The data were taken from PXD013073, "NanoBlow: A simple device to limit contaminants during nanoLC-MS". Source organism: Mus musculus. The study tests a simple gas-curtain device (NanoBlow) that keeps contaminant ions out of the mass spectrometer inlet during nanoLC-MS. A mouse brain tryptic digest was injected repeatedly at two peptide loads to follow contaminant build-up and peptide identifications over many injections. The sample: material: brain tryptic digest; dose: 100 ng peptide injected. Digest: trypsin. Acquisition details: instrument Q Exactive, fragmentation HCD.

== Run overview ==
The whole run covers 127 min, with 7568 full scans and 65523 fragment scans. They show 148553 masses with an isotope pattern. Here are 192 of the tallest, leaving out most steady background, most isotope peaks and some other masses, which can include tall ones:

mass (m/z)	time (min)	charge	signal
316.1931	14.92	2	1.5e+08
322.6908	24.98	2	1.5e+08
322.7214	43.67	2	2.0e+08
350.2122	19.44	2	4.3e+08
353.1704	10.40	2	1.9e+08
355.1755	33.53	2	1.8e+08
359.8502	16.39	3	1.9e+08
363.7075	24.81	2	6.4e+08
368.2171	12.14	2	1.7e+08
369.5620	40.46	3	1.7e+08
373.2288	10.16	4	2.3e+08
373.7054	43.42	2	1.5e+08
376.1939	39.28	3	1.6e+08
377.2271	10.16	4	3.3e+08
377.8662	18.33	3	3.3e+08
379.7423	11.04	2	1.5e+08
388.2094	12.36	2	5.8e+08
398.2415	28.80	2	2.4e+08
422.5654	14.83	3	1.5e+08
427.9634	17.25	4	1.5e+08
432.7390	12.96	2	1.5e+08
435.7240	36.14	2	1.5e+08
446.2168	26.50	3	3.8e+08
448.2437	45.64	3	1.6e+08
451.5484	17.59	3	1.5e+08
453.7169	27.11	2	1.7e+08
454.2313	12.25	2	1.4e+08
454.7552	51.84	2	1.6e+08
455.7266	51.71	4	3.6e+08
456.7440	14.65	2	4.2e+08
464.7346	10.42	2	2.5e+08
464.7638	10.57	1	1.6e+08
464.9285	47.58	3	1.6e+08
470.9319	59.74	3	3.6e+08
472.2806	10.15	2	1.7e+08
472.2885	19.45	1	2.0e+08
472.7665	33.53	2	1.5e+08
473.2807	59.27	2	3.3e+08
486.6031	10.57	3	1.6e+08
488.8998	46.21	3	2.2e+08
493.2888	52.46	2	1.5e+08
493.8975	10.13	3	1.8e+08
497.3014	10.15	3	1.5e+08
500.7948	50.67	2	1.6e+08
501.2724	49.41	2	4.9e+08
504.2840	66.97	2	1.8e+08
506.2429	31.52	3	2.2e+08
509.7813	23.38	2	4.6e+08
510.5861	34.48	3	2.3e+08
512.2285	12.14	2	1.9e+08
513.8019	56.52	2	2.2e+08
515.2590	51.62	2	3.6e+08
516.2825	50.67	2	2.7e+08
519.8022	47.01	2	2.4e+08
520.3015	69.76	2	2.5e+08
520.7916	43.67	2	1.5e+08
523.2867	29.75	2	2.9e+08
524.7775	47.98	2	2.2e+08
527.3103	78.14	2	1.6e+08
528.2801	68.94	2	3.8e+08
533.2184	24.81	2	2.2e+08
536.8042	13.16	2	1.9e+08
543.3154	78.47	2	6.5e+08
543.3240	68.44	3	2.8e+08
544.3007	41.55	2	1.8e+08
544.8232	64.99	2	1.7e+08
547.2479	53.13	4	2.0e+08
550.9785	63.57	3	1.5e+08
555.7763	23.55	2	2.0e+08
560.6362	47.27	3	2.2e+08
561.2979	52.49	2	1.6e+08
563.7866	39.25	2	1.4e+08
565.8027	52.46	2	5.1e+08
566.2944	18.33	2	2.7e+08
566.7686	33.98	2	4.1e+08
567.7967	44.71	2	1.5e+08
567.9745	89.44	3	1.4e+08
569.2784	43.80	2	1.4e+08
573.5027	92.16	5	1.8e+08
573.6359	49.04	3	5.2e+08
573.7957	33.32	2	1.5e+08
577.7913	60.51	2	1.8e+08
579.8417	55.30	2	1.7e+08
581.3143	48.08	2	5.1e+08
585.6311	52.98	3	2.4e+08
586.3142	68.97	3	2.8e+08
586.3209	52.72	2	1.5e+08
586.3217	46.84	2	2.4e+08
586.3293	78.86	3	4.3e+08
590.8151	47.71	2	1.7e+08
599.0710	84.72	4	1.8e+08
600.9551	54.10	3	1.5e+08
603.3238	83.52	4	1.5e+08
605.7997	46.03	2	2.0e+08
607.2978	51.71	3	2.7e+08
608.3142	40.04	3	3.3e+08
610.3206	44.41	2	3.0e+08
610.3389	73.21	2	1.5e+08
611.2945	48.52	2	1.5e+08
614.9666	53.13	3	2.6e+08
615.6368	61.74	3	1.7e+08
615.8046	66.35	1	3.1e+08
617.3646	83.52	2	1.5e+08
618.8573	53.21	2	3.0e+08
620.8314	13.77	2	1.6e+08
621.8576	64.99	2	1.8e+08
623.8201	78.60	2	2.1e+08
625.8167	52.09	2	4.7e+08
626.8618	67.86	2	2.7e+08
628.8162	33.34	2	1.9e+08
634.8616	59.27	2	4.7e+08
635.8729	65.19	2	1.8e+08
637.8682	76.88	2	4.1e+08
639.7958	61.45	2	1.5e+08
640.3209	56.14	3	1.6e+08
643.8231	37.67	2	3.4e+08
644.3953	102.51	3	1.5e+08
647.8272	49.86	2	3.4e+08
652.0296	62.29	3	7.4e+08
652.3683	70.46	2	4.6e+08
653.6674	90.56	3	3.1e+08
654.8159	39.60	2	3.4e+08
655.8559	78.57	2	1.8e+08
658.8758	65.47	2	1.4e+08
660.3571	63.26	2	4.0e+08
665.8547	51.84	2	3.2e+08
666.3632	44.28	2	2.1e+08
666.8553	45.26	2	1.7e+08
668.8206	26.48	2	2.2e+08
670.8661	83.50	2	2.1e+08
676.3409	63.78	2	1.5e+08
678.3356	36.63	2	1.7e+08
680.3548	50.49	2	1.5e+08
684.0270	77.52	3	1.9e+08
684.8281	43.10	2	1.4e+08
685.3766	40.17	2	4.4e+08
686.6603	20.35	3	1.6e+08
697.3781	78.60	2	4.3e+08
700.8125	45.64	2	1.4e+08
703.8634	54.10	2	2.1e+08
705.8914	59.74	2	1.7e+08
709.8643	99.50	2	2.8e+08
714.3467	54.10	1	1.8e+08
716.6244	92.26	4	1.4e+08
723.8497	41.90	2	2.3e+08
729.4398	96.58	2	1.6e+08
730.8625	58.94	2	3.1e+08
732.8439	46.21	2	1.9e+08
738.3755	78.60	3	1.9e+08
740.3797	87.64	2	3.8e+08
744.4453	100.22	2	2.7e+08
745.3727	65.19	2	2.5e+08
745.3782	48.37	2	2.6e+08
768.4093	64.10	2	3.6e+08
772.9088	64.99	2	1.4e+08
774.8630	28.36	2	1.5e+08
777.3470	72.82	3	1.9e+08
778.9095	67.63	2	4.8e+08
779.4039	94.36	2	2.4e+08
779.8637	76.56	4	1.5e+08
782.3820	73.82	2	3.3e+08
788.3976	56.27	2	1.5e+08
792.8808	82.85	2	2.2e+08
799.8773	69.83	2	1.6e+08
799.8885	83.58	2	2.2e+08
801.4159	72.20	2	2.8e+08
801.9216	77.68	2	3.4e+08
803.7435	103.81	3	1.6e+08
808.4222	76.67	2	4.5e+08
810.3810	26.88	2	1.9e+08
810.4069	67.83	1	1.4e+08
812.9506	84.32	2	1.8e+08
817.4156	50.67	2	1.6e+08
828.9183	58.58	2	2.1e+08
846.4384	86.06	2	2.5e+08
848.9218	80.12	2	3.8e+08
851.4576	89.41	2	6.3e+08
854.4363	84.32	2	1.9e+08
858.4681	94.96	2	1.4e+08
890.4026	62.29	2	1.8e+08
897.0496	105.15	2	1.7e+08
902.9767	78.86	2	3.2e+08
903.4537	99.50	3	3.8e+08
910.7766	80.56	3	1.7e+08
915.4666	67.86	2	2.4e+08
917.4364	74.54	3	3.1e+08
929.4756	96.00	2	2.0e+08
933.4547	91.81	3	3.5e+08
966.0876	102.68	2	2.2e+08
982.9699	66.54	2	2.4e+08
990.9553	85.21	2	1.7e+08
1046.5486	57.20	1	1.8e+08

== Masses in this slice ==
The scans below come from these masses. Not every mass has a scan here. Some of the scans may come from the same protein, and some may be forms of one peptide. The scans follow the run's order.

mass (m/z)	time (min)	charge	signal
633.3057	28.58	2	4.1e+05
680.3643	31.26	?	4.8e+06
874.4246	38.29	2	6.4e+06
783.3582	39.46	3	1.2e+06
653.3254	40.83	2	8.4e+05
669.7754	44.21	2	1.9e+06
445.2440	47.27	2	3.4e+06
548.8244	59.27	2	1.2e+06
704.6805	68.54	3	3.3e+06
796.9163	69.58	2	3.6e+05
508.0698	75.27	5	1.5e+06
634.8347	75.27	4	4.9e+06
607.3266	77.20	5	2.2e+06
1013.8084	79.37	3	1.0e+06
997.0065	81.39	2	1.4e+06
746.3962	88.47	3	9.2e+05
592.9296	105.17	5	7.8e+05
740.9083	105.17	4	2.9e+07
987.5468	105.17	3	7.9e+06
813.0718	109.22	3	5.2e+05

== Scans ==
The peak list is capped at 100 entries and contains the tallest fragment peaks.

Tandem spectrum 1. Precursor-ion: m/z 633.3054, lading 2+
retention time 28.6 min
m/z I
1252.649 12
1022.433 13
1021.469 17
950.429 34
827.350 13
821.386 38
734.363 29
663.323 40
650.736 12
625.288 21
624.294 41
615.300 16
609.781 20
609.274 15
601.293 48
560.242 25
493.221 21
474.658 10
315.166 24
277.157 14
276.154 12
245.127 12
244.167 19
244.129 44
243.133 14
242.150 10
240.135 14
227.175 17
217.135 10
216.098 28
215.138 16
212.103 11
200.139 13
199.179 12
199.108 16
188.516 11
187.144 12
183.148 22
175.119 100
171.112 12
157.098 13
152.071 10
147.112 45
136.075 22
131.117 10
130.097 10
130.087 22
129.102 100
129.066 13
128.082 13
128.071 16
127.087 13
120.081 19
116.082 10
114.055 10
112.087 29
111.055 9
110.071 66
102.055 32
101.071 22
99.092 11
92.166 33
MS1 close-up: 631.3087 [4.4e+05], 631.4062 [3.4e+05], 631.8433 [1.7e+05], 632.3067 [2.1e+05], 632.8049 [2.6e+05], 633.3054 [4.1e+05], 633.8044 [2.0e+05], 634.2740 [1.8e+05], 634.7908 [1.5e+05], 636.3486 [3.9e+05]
Peak annotations: 175.119 y1 +R | 493.221 y4 +AC(cam)S | 663.323 y6 +GL | 734.363 y7 +A | 821.386 y8 +S | 950.429 y9 +E | 1021.469 y10 +A | 244.129 b3 +SGV | 315.166 b4 +A | 245.127 y2-NH3 | 624.294 prec-NH3 2+ | 216.098 SAG internal | 242.150 AGL internal | 102.055 imm(E) | 112.087 imm(R-NH3)
Hits:
- SGVAESAGLAC(cam)SR as its M+1 isotope [0.99]
Source protein: Auxilin (Dnajc6, Q80TZ3)

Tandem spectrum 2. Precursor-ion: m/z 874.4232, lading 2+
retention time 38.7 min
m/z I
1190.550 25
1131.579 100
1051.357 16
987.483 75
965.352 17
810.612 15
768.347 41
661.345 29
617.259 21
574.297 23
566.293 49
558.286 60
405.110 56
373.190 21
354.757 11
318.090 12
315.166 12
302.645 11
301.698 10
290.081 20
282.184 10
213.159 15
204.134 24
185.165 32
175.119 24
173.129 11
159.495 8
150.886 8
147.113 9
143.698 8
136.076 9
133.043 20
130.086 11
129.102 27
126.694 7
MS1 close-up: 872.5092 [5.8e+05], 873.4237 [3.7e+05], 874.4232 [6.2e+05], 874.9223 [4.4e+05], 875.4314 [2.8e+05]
Peak annotations: 147.113 y1 +K | 204.134 y2 +G | 558.286 y5 +PQE | 1131.579 y10 | 566.293 y10 2+ | 768.347 y13 2+ +C(cam)ED | 213.159 b2 +LV | 373.190 b3 +C(cam) | 617.259 b5 +ED | 1190.550 b10 | 129.102 y1-H2O | 130.086 y1-NH3 | 315.166 y3-H2O | 185.165 a2 | 290.081 C(cam)E internal | 405.110 C(cam)ED internal | 574.297 PPHEL internal | 133.043 imm(C(cam))
Hits:
- LVC(cam)EDPPHELPQEGK [0.90]
Source protein: cGMP-dependent 3',5'-cyclic phosphodiesterase (Pde2a, Q922S4)

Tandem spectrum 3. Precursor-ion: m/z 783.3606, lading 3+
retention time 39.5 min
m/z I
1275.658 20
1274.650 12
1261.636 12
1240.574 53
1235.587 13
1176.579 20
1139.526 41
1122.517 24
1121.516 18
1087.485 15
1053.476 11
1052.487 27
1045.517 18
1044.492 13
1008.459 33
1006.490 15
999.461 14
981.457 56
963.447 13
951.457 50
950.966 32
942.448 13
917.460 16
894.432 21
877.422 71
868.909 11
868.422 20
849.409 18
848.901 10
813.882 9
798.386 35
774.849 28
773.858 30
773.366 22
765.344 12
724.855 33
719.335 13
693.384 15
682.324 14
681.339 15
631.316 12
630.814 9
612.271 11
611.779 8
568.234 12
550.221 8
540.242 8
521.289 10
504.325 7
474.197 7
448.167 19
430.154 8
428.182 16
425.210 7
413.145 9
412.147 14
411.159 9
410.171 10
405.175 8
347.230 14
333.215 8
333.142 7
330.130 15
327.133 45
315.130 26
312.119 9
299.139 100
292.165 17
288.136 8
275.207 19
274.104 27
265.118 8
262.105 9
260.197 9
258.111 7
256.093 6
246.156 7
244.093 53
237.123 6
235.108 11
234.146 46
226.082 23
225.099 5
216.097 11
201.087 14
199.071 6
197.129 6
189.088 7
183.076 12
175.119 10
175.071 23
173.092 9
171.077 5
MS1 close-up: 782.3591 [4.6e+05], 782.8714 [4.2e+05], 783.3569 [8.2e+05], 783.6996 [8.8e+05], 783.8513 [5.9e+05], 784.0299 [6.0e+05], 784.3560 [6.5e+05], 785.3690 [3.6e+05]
Peak annotations: 234.146 y2 +SK | 333.215 y3 +V | 521.289 y5 +ST | 693.384 y7 +TA | 1045.517 y10 +SHQ | 630.814 y12 2+ +SQ | 681.339 y13 2+ +T | 724.855 y14 2+ +S | 798.386 y15 2+ +F | 848.901 y16 2+ +T | 877.422 y17 2+ +G | 950.966 y18 2+ +F | 1008.459 y19 2+ +D | 1087.485 y21 2+ +SA | 175.071 b2 +SS | 262.105 b3 +S | 333.142 b4 +A | 448.167 b5 +D | 868.422 y17-H2O 2+ | 868.909 y17-NH3 2+ | 942.448 y18-NH3 2+ | 999.461 y19-H2O 2+ | 1122.517 y22-NH3 2+ | 244.093 b3-H2O | 315.130 b4-H2O | 430.154 b5-H2O | 256.093 SAD-H2O internal | 274.104 SAD internal | 631.316 y12 2+ isotope | 849.409 y16 2+ isotope
Hits:
- SSSADFGTFSTSQSHQTASTVSK [0.99]
Source protein: Arf-GAP domain and FG repeat-containing protein 1 (Agfg1, Q8K2K6)
Likely also present: YYTSASGDEM(ox)VSLK, 2+, precursor 783.85. Ions: 260.197 y2 | 327.133 b2 | 347.230 y3 | 428.182 b3 | 981.457 y9 | 1052.487 y10 | 1139.526 y11 | 1240.574 y12

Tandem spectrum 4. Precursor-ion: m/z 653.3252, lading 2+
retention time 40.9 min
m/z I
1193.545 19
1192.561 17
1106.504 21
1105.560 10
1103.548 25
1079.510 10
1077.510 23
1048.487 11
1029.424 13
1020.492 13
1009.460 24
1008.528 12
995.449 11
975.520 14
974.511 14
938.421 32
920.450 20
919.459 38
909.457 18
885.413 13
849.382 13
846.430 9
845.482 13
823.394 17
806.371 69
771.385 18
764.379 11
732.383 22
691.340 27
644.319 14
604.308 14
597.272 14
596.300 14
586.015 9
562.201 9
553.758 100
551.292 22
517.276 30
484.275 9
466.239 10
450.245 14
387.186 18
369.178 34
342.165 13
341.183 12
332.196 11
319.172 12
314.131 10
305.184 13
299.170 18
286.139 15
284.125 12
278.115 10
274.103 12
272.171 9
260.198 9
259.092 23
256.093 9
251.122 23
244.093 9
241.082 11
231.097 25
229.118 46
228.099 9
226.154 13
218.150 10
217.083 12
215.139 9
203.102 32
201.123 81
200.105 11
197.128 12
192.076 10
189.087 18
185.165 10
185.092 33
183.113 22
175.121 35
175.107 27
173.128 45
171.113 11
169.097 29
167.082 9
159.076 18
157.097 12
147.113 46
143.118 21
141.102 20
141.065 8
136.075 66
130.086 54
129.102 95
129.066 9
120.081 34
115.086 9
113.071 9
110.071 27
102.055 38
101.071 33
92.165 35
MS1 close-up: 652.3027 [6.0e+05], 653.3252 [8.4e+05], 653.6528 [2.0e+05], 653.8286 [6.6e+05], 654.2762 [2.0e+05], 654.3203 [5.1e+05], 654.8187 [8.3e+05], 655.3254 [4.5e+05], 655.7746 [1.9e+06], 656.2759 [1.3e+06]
Peak annotations: 147.113 y1 +K | 260.198 y2 +L | 517.276 y4 +PC(cam) | 604.308 y5 +S | 691.340 y6 +S | 806.371 y7 +D | 919.459 y8 +I | 1020.492 y9 +T | 1077.510 y10 +G | 1192.561 y11 +D | 229.118 b2 +ID | 286.139 b3 +G | 387.186 b4 +T | 129.102 y1-H2O | 130.086 y1-NH3 | 369.178 b4-H2O | 201.123 a2 | 644.319 prec-H2O 2+ | 256.093 DGT-H2O internal | 274.103 DGT internal
Hits:
- IDGTIDSSPC(cam)LK [0.99]
Source protein: Ryanodine receptor 2 (Ryr2, E9Q401)
Likely also present: VAQVAEITYGQK, 2+, precursor 653.86. Ions: 171.113 b2 | 299.170 b3 | 596.300 y5 | 975.520 b9 | 1008.528 y9

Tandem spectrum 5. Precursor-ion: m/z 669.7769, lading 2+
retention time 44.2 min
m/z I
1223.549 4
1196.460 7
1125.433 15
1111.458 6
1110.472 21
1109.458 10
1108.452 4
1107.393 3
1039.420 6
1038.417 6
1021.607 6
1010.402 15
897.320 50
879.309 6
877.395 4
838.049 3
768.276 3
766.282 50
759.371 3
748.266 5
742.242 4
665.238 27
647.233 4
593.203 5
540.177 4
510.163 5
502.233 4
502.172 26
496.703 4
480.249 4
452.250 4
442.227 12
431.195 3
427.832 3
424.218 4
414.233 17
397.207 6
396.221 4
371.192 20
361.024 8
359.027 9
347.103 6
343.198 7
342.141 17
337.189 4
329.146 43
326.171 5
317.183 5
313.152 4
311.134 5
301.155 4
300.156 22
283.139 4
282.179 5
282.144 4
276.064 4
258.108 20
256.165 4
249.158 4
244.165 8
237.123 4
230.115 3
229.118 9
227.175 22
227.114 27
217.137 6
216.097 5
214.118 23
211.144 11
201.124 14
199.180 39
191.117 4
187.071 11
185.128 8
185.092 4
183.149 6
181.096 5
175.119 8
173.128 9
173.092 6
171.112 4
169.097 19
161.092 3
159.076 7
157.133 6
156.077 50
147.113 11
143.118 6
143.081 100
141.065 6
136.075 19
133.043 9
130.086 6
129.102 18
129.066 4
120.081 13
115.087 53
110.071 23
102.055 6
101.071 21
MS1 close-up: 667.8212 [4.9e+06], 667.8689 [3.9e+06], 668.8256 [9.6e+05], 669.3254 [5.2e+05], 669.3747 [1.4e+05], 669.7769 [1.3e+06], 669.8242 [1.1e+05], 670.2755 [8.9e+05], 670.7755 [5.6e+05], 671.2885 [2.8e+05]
Peak annotations: 156.077 y1 +H | 227.114 y2 +A | 342.141 y3 +D | 502.172 y4 +C(cam) | 665.238 y5 +Y | 766.282 y6 +T | 897.320 y7 +M | 1010.402 y8 +L | 1125.433 y9 +D | 1196.460 y10 +A | 143.081 b2 +AA | 214.118 b3 +A | 329.146 b4 +D | 442.227 b5 +L | 748.266 y6-H2O | 879.309 y7-H2O | 496.703 y8-H2O 2+ | 311.134 b4-H2O | 424.218 b5-H2O | 115.087 a2 | 414.233 a5 | 159.076 AD-CO internal | 187.071 AD internal | 201.124 DL-CO internal | 229.118 DL internal | 258.108 AAD internal | 276.064 C(cam)D internal | 300.156 ADL internal | 347.103 C(cam)DA internal | 371.192 AADL internal | 431.195 ADLM internal | 510.163 YC(cam)DA internal | 540.177 TYC(cam)D internal | 110.071 imm(H) | 133.043 imm(C(cam)) | 136.075 imm(Y)
Hits:
- AAADLMTYC(cam)DAH [0.99]
Source protein: Guanine nucleotide-binding protein G(I)/G(S)/G(O) subunit gamma-3 (Gng3, P63216)

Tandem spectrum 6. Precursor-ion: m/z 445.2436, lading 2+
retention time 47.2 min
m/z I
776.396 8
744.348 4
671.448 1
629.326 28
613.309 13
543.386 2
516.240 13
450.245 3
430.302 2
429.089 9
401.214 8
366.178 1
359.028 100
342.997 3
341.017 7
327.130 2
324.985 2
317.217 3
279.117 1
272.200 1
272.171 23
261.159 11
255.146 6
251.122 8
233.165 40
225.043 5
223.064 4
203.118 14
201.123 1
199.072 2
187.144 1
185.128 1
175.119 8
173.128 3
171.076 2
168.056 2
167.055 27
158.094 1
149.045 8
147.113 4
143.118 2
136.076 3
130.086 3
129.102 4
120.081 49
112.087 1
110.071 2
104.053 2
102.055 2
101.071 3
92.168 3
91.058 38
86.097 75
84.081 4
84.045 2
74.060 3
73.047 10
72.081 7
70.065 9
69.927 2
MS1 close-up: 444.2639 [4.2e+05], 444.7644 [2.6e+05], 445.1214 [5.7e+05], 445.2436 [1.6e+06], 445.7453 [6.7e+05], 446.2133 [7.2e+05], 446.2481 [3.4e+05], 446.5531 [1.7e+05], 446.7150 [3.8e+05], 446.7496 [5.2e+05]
Peak annotations: 175.119 y1 +R | 272.171 y2 +P | 401.214 y3 +E | 516.240 y4 +D | 629.326 y5 +I | 776.396 y6 +F | 261.159 b2 +LF | 158.094 y1-NH3 | 255.146 y2-NH3 | 233.165 a2 | 70.065 imm(P) | 84.045 imm(E-H2O) | 86.097 imm(L/I) | 102.055 imm(E) | 112.087 imm(R-NH3) | 120.081 imm(F)
Hits:
- LFIDEPR [0.99]
Source protein: Alanine--tRNA ligase, cytoplasmic (Aars1, Q8BGQ7)

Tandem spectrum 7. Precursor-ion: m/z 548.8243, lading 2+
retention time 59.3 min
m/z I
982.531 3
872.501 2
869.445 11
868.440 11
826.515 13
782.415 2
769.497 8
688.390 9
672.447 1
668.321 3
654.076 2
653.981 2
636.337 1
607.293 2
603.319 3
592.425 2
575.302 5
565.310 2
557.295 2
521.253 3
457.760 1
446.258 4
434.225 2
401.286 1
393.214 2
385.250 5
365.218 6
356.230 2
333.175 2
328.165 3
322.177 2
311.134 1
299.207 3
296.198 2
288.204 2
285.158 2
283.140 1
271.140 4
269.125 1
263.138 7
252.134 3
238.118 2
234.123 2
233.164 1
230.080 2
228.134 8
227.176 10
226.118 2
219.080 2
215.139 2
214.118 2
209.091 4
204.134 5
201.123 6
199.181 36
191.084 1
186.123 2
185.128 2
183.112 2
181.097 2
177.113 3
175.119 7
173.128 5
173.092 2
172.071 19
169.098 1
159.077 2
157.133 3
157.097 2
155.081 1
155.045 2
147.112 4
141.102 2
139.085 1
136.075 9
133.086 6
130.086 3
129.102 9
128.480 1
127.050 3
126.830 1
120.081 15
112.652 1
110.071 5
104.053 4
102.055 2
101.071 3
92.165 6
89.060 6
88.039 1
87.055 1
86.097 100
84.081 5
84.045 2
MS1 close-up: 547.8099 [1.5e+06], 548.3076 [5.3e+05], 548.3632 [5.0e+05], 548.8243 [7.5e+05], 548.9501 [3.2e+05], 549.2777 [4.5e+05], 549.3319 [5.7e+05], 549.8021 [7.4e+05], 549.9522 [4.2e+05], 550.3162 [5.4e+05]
Peak annotations: 175.119 y1 +R | 288.204 y2 +I | 401.286 y3 +L | 672.447 y6 +SAL | 769.497 y7 +P | 385.250 y7 2+ | 826.515 y8 +G | 172.071 b2 +GN | 271.140 b3 +V | 328.165 b4 +G | 155.045 b2-NH3 | 311.134 b4-NH3 | 86.097 imm(L/I) | 87.055 imm(N)
Hits:
- GNVGPSALLIR [0.99]
Source protein: Cortactin-binding protein 2 (Cttnbp2, B9EJA2)

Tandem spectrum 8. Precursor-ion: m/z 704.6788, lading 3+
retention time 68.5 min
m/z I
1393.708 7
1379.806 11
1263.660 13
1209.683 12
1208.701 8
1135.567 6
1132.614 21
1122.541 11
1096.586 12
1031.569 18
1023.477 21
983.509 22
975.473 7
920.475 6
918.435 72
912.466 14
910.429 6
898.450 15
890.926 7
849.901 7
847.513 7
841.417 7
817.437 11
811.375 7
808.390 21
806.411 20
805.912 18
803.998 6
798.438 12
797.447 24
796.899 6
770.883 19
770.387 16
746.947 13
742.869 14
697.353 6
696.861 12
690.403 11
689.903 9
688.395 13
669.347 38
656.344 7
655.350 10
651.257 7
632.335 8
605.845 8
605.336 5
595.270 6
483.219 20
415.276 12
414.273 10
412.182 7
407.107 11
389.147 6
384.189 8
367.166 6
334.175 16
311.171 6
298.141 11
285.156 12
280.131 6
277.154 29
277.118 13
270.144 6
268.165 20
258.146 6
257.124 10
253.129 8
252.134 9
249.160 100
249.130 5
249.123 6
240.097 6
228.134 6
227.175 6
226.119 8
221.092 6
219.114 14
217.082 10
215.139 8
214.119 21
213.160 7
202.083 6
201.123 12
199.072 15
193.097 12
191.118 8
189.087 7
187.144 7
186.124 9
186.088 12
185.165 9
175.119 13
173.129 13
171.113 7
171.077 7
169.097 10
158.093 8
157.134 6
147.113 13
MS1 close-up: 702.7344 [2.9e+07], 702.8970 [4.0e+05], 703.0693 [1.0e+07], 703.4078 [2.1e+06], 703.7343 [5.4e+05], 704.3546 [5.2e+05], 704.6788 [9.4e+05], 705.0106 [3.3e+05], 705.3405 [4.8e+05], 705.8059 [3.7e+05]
Peak annotations: 253.129 y2 +PH | 669.347 y5 +PYR | 797.447 y6 +K | 912.466 y7 +D | 983.509 y8 +A | 1096.586 y9 +L | 1209.683 y10 +L | 605.336 y10 2+ | 742.869 y12 2+ +C(cam)D | 808.390 y13 2+ +M | 918.435 y15 2+ +GY | 277.154 b2 +YL | 334.175 b3 +G | 249.160 a2 | 389.147 C(cam)DL internal | 407.107 MC(cam)D internal
Hits:
- YLGYMC(cam)DLLADKPYRPH [0.99]
Source protein: Auxilin (Dnajc6, Q80TZ3)

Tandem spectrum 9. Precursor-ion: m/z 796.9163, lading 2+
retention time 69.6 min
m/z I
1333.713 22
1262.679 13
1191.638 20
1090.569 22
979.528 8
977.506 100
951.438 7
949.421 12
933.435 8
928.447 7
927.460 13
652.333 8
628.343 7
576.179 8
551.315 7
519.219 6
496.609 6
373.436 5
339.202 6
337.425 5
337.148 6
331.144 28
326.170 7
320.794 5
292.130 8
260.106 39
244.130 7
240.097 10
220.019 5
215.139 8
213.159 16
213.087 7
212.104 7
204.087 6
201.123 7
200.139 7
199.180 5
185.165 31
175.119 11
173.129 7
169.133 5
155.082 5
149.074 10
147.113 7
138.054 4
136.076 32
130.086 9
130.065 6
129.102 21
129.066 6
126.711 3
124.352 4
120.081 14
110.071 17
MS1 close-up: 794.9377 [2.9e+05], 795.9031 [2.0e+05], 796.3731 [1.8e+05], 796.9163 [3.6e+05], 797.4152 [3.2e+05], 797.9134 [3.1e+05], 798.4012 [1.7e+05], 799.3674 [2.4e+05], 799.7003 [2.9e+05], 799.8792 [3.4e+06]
Peak annotations: 175.119 y1 +R | 977.506 y8 | 1191.638 y10 +TL | 1262.679 y11 +A | 1333.713 y12 +A | 260.106 b2 +MQ | 331.144 b3 +A | 173.129 IS-CO internal | 201.123 IS internal | 215.139 TL internal | 244.130 AAT internal | 326.170 PLD internal | 136.076 imm(Y)
Hits:
- MQAATLPLDNISYR [0.99]
Source protein: Inward rectifier potassium channel 4 (Kcnj4, P52189)

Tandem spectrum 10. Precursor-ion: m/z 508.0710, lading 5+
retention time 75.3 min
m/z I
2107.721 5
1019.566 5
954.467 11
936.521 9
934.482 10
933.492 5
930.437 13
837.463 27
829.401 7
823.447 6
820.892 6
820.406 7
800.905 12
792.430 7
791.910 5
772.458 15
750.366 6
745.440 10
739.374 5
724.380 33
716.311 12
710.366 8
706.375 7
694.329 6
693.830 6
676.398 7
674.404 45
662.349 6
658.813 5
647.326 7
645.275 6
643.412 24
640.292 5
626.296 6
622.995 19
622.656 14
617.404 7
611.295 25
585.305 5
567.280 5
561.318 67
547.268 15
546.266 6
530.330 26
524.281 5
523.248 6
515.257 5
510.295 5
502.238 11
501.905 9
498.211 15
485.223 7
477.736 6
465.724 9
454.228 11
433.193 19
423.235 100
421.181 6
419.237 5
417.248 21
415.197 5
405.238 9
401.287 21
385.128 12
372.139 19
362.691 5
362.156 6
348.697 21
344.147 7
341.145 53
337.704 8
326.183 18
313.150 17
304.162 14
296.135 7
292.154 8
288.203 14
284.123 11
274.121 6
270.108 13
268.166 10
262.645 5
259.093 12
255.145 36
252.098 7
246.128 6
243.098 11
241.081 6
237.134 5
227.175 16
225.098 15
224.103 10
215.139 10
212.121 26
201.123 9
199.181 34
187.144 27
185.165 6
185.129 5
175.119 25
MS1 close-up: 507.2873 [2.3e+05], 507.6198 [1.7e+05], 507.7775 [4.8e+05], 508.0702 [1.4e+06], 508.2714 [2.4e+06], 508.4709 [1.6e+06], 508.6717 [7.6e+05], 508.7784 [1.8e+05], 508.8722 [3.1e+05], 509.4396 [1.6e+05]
Peak annotations: 255.145 y2 +VH | 326.183 y3 +A | 423.235 y4 +P | 212.121 y4 2+ | 524.281 y5 +T | 262.645 y5 2+ | 954.467 y9 | 477.736 y9 2+ | 546.266 y10 2+ +H | 693.830 y13 2+ +ASH | 750.366 y14 2+ +L | 800.905 y15 2+ +T | 567.280 y16 3+ +V | 227.175 b2 +LL | 611.295 b5 +SHC(cam) | 724.380 b6 +L | 362.691 b6 2+ | 837.463 b7 +L | 419.237 b7 2+ | 936.521 b8 +V | 933.492 b17 2+ | 622.656 b17 3+ | 237.134 y2-H2O | 706.375 b6-H2O | 1019.566 b9-H2O | 510.295 b9-H2O 2+ | 199.181 a2 | 268.166 PAV internal | 284.123 PAD internal | 296.135 ASH internal | 344.147 SHH-H2O internal | 362.156 SHH internal | 385.128 SHC(cam) internal | 421.181 HPAD internal | 433.193 ASHH internal | 498.211 LSHC(cam) internal | 622.995 b17 3+ isotope | 694.329 y13 2+ isotope
Hits:
- LLSHC(cam)LLVTLASHHPADFTPAVH [0.99]
Source protein: Hemoglobin subunit alpha (Hba, P01942) (or a close relative)

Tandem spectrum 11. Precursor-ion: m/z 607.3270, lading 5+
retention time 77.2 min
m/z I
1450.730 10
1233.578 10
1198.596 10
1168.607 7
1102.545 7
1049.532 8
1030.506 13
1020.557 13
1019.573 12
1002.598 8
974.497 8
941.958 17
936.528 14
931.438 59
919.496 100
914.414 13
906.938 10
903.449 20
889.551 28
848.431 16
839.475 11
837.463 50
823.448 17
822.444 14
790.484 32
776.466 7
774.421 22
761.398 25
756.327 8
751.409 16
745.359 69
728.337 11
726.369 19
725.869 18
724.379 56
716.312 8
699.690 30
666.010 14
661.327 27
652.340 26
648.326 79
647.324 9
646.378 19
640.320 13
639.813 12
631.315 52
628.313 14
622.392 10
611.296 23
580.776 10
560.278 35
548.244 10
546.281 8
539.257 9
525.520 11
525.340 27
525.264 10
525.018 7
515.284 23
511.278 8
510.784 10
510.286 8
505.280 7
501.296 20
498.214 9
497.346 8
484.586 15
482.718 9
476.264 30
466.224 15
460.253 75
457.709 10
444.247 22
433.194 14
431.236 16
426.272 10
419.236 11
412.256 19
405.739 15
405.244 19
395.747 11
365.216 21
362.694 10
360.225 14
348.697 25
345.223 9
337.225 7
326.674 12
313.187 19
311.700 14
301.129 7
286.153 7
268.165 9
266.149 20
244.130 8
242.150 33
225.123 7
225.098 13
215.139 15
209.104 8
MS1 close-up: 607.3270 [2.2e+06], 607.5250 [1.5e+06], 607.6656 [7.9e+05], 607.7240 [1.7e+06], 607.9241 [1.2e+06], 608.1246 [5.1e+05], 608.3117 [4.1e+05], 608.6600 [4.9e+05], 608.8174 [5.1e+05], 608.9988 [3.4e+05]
Relative to scan 10, the neutral mass is about 496.28 Da heavier. Recurring here: scan 10's b5, b6, b6 2+, b7, b7 2+ and b8. Moved by the same mass, divided by the ion's charge: scan 10's y2 to 751.409 (y7 here), y3 to 822.444 (y8 here), y4 to 919.496 (y9 here), y4 2+ to 460.253 (y9 2+ here), y5 to 1020.557 (y10 here).
Peak annotations: 244.130 y2 +D(-h2o)K | 444.247 y4 +SL | 515.284 y5 +A | 652.340 y6 +H | 326.674 y6 2+ | 751.409 y7 +V | 822.444 y8 +A | 919.496 y9 +P | 460.253 y9 2+ | 1020.557 y10 +T | 510.784 y10 2+ | 1450.730 y14 | 725.869 y14 2+ | 941.958 y18 2+ | 628.313 y18 3+ | 666.010 y19 3+ +L | 699.690 y20 3+ +T | 611.296 b5 | 724.379 b6 +L | 362.694 b6 2+ | 837.463 b7 +L | 419.236 b7 2+ | 936.528 b8 +V | 761.398 b21 3+ | 1019.573 b9-H2O | 510.286 b9-H2O 2+ | 268.165 PAV internal | 433.194 ASHH internal | 476.264 PAVHA internal | 498.214 LSHC(cam) internal | 726.369 y14 2+ isotope
Hits:
- LLSHC(cam)LLVTLASHHPADFTPAVHASLD(-h2o)K [0.75]
- LLSHC(cam)LLVTLASHHPADFTPAVHAS(-h2o)LDK [0.10]
Same sequence; the site is what is uncertain.
Source protein: Hemoglobin subunit alpha (Hba, P01942) (or a close relative)

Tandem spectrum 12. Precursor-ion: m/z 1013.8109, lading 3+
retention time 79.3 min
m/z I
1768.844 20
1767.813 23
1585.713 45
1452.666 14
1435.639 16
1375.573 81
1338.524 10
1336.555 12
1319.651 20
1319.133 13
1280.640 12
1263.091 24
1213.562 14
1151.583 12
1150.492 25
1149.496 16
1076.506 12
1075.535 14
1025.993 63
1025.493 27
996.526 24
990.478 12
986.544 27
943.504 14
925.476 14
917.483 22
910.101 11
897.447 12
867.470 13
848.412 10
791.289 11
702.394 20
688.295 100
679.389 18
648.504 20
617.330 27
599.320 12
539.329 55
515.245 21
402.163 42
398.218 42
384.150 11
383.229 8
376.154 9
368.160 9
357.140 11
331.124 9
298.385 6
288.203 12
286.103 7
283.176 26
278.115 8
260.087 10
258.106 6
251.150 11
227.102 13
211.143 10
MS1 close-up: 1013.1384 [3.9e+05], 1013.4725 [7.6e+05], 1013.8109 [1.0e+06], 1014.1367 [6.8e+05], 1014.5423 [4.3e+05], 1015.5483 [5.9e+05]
Peak annotations: none made
Hits: no confident match

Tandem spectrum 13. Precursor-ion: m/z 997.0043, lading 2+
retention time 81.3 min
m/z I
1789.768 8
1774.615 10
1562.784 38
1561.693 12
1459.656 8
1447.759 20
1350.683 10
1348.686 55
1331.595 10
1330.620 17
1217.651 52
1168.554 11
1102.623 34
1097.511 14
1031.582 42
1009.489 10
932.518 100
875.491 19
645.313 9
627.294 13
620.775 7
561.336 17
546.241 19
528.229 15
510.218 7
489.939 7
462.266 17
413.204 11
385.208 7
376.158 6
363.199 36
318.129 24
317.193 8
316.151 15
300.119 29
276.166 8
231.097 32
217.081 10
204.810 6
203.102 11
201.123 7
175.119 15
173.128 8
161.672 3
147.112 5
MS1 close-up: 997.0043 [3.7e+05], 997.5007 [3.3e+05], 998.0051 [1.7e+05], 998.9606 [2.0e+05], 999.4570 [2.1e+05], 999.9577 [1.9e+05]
Peak annotations: 175.119 y1 +R | 276.166 y2 +T | 363.199 y3 +S | 462.266 y4 +V | 561.336 y5 +V | 875.491 y8 +SNI | 932.518 y9 +G | 1031.582 y10 +V | 1102.623 y11 +A | 1217.651 y12 +D | 1348.686 y13 +M | 1447.759 y14 +V | 1562.784 y15 +D | 231.097 b2 +TE | 318.129 b3 +S | 546.241 b5 +ID | 645.313 b6 +V | 300.119 b3-H2O | 413.204 b4-H2O | 528.229 b5-H2O | 627.294 b6-H2O | 203.102 a2 | 173.128 SI-CO internal | 201.123 SI internal | 217.081 ES internal | 316.151 SID internal
Hits:
- TESIDVMDAVGSNIVVSTR [0.99]
Source protein: NADH-ubiquinone oxidoreductase 75 kDa subunit, mitochondrial (Ndufs1, Q91VD9)

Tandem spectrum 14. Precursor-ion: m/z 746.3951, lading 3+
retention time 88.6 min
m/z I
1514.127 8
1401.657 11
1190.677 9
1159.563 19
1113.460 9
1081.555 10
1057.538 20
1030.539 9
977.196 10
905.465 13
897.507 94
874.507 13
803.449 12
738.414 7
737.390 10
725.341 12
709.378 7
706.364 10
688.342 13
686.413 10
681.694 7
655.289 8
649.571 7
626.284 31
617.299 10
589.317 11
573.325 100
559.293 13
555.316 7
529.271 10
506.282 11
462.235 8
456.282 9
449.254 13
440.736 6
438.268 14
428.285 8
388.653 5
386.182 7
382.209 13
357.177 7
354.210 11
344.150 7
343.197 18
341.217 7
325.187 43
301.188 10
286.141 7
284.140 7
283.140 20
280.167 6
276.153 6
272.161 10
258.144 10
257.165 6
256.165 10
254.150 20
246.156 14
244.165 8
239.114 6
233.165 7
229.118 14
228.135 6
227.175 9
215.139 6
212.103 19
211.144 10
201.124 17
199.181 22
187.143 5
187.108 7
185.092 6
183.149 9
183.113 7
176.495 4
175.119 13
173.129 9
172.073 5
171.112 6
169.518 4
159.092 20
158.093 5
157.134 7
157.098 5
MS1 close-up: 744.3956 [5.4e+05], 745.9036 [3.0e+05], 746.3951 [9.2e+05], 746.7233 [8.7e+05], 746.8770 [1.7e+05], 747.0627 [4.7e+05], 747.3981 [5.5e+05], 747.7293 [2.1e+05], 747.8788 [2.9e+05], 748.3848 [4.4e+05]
Peak annotations: 276.153 y2 +EK | 573.325 y5 +PSL | 686.413 y6 +I | 897.507 y8 +PN | 449.254 y8 2+ | 1057.538 y9 +C(cam) | 529.271 y9 2+ | 256.165 b3 +AAL | 343.197 b4 +S | 456.282 b5 +L | 738.414 b8 +PAN | 1081.555 b11 +VED | 258.144 y2-H2O | 555.316 y5-H2O | 440.736 y8-NH3 2+ | 325.187 b4-H2O | 438.268 b5-H2O | 428.285 a5 | 254.150 ALS-H2O internal | 272.161 ALS internal | 283.140 PAN internal | 382.209 PANV internal
Hits:
- AALSLPANVEDVC(cam)PNIPSLEK [0.99]
Source protein: Ryanodine receptor 2 (Ryr2, E9Q401)

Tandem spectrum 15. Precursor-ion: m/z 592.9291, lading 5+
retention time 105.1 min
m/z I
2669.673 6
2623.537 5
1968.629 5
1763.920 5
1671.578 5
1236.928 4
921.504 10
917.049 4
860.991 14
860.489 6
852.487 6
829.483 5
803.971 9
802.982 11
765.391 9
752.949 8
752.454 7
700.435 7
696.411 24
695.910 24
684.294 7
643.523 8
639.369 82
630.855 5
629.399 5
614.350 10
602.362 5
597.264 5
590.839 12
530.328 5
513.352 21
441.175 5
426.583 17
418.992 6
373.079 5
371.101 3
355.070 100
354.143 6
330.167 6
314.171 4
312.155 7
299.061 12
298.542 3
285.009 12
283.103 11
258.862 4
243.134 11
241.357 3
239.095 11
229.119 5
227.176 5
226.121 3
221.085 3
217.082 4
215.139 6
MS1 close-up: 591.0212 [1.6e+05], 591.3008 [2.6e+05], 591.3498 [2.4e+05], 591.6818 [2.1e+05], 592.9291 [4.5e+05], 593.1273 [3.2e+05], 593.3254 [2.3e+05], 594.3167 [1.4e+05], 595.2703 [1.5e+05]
Peak annotations: 513.352 y4 | 590.839 y10 2+ | 639.369 y11 2+ +P | 426.583 y11 3+ | 695.910 y12 2+ +L | 752.454 y13 2+ +I | 802.982 y14 2+ +T | 860.489 y15 2+ +D | 630.855 y11-NH3 2+ | 283.103 b3-H2O | 354.143 b4-H2O | 441.175 b5-H2O | 597.264 b7-H2O | 684.294 b8-H2O | 1763.920 b18-NH3 | 312.155 LDT-H2O internal | 314.171 LEA internal | 330.167 LDT internal | 696.411 y12 2+ isotope | 752.949 y13 2+ isotope
Hits:
- EGNASGVSLLEALDTILPPTRPTDKPLR [0.90]
Source protein: Elongation factor 1-alpha 2 (Eef1a2, P62631)

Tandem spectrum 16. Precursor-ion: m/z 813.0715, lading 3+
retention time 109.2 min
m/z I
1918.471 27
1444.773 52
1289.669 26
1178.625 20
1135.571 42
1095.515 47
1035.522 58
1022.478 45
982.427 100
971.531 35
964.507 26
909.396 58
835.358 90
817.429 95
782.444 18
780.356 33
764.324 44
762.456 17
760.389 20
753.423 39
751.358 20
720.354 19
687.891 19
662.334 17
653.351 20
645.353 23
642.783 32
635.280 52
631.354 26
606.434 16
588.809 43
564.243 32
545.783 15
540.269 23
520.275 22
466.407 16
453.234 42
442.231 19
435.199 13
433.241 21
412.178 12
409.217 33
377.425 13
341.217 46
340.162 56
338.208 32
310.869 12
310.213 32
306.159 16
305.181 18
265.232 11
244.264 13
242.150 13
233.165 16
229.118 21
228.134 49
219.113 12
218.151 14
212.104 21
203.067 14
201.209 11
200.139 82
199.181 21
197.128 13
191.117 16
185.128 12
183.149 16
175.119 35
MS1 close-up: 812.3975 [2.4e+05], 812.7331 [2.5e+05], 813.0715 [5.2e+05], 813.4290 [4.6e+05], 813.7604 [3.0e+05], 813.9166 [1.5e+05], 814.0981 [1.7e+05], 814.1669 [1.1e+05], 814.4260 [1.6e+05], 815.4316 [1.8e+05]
Peak annotations: 218.151 y2 +AK | 305.181 y3 +S | 433.241 y5 +GA | 520.275 y6 +S | 780.356 y8 +ME | 909.396 y9 +E | 1022.478 y10 +L | 1135.571 y11 +I | 1444.773 y14 +PLV | 338.208 b3 +(pyro)-QLI | 453.234 b4 +D | 540.269 b5 +S | 751.358 b7 +NP | 200.139 y2-H2O | 197.128 a2 | 310.213 a3 | 340.162 PNQ internal
Hits:
- (pyro)-QLIDSNPNQPLVILEMESGASAK [0.90]
Source protein: Alanine--tRNA ligase, cytoplasmic (Aars1, Q8BGQ7)

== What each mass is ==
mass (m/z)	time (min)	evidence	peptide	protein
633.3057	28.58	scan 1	SGVAESAGLAC(cam)SR as its M+1 isotope	Dnajc6
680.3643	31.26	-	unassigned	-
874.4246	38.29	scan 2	LVC(cam)EDPPHELPQEGK	Pde2a
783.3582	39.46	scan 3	SSSADFGTFSTSQSHQTASTVSK	Agfg1
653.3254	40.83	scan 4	IDGTIDSSPC(cam)LK	Ryr2
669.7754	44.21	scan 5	AAADLMTYC(cam)DAH	Gng3
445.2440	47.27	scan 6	LFIDEPR	Aars1
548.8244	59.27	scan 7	GNVGPSALLIR	Cttnbp2
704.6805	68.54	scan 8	YLGYMC(cam)DLLADKPYRPH	Dnajc6
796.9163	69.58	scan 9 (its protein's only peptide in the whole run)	MQAATLPLDNISYR	Kcnj4 (rests on one peptide)
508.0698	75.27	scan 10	LLSHC(cam)LLVTLASHHPADFTPAVH	Hba (or a close relative)
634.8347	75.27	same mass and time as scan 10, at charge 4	LLSHC(cam)LLVTLASHHPADFTPAVH	Hba (or a close relative)
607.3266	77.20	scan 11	LLSHC(cam)LLVTLASHHPADFTPAVHASLD(-h2o)K (site uncertain)	Hba (or a close relative)
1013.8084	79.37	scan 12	unassigned	-
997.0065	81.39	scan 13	TESIDVMDAVGSNIVVSTR	Ndufs1
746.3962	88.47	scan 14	AALSLPANVEDVC(cam)PNIPSLEK	Ryr2
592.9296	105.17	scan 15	EGNASGVSLLEALDTILPPTRPTDKPLR	Eef1a2
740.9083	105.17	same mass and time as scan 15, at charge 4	EGNASGVSLLEALDTILPPTRPTDKPLR	Eef1a2
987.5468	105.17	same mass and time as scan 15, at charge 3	EGNASGVSLLEALDTILPPTRPTDKPLR	Eef1a2
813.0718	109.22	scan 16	(pyro)-QLIDSNPNQPLVILEMESGASAK	Aars1

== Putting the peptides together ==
- Scans 1 and 8: 2 peptides of Auxilin (Dnajc6, Q80TZ3). These scans cover residues 6-18 and 236-252 of its 938 residues.
- Scans 4 and 14: 2 peptides of Ryanodine receptor 2 (Ryr2, E9Q401). These scans cover residues 1273-1284 and 3192-3212 of its 4966 residues.
- Scans 6 and 16: 2 peptides of Alanine--tRNA ligase, cytoplasmic (Aars1, Q8BGQ7). These scans cover residues 591-597 and 847-869 of its 968 residues.
- Scans 10 and 11: 2 peptides of Hemoglobin subunit alpha (Hba, P01942). These scans cover residues 101-128 of its 142 residues.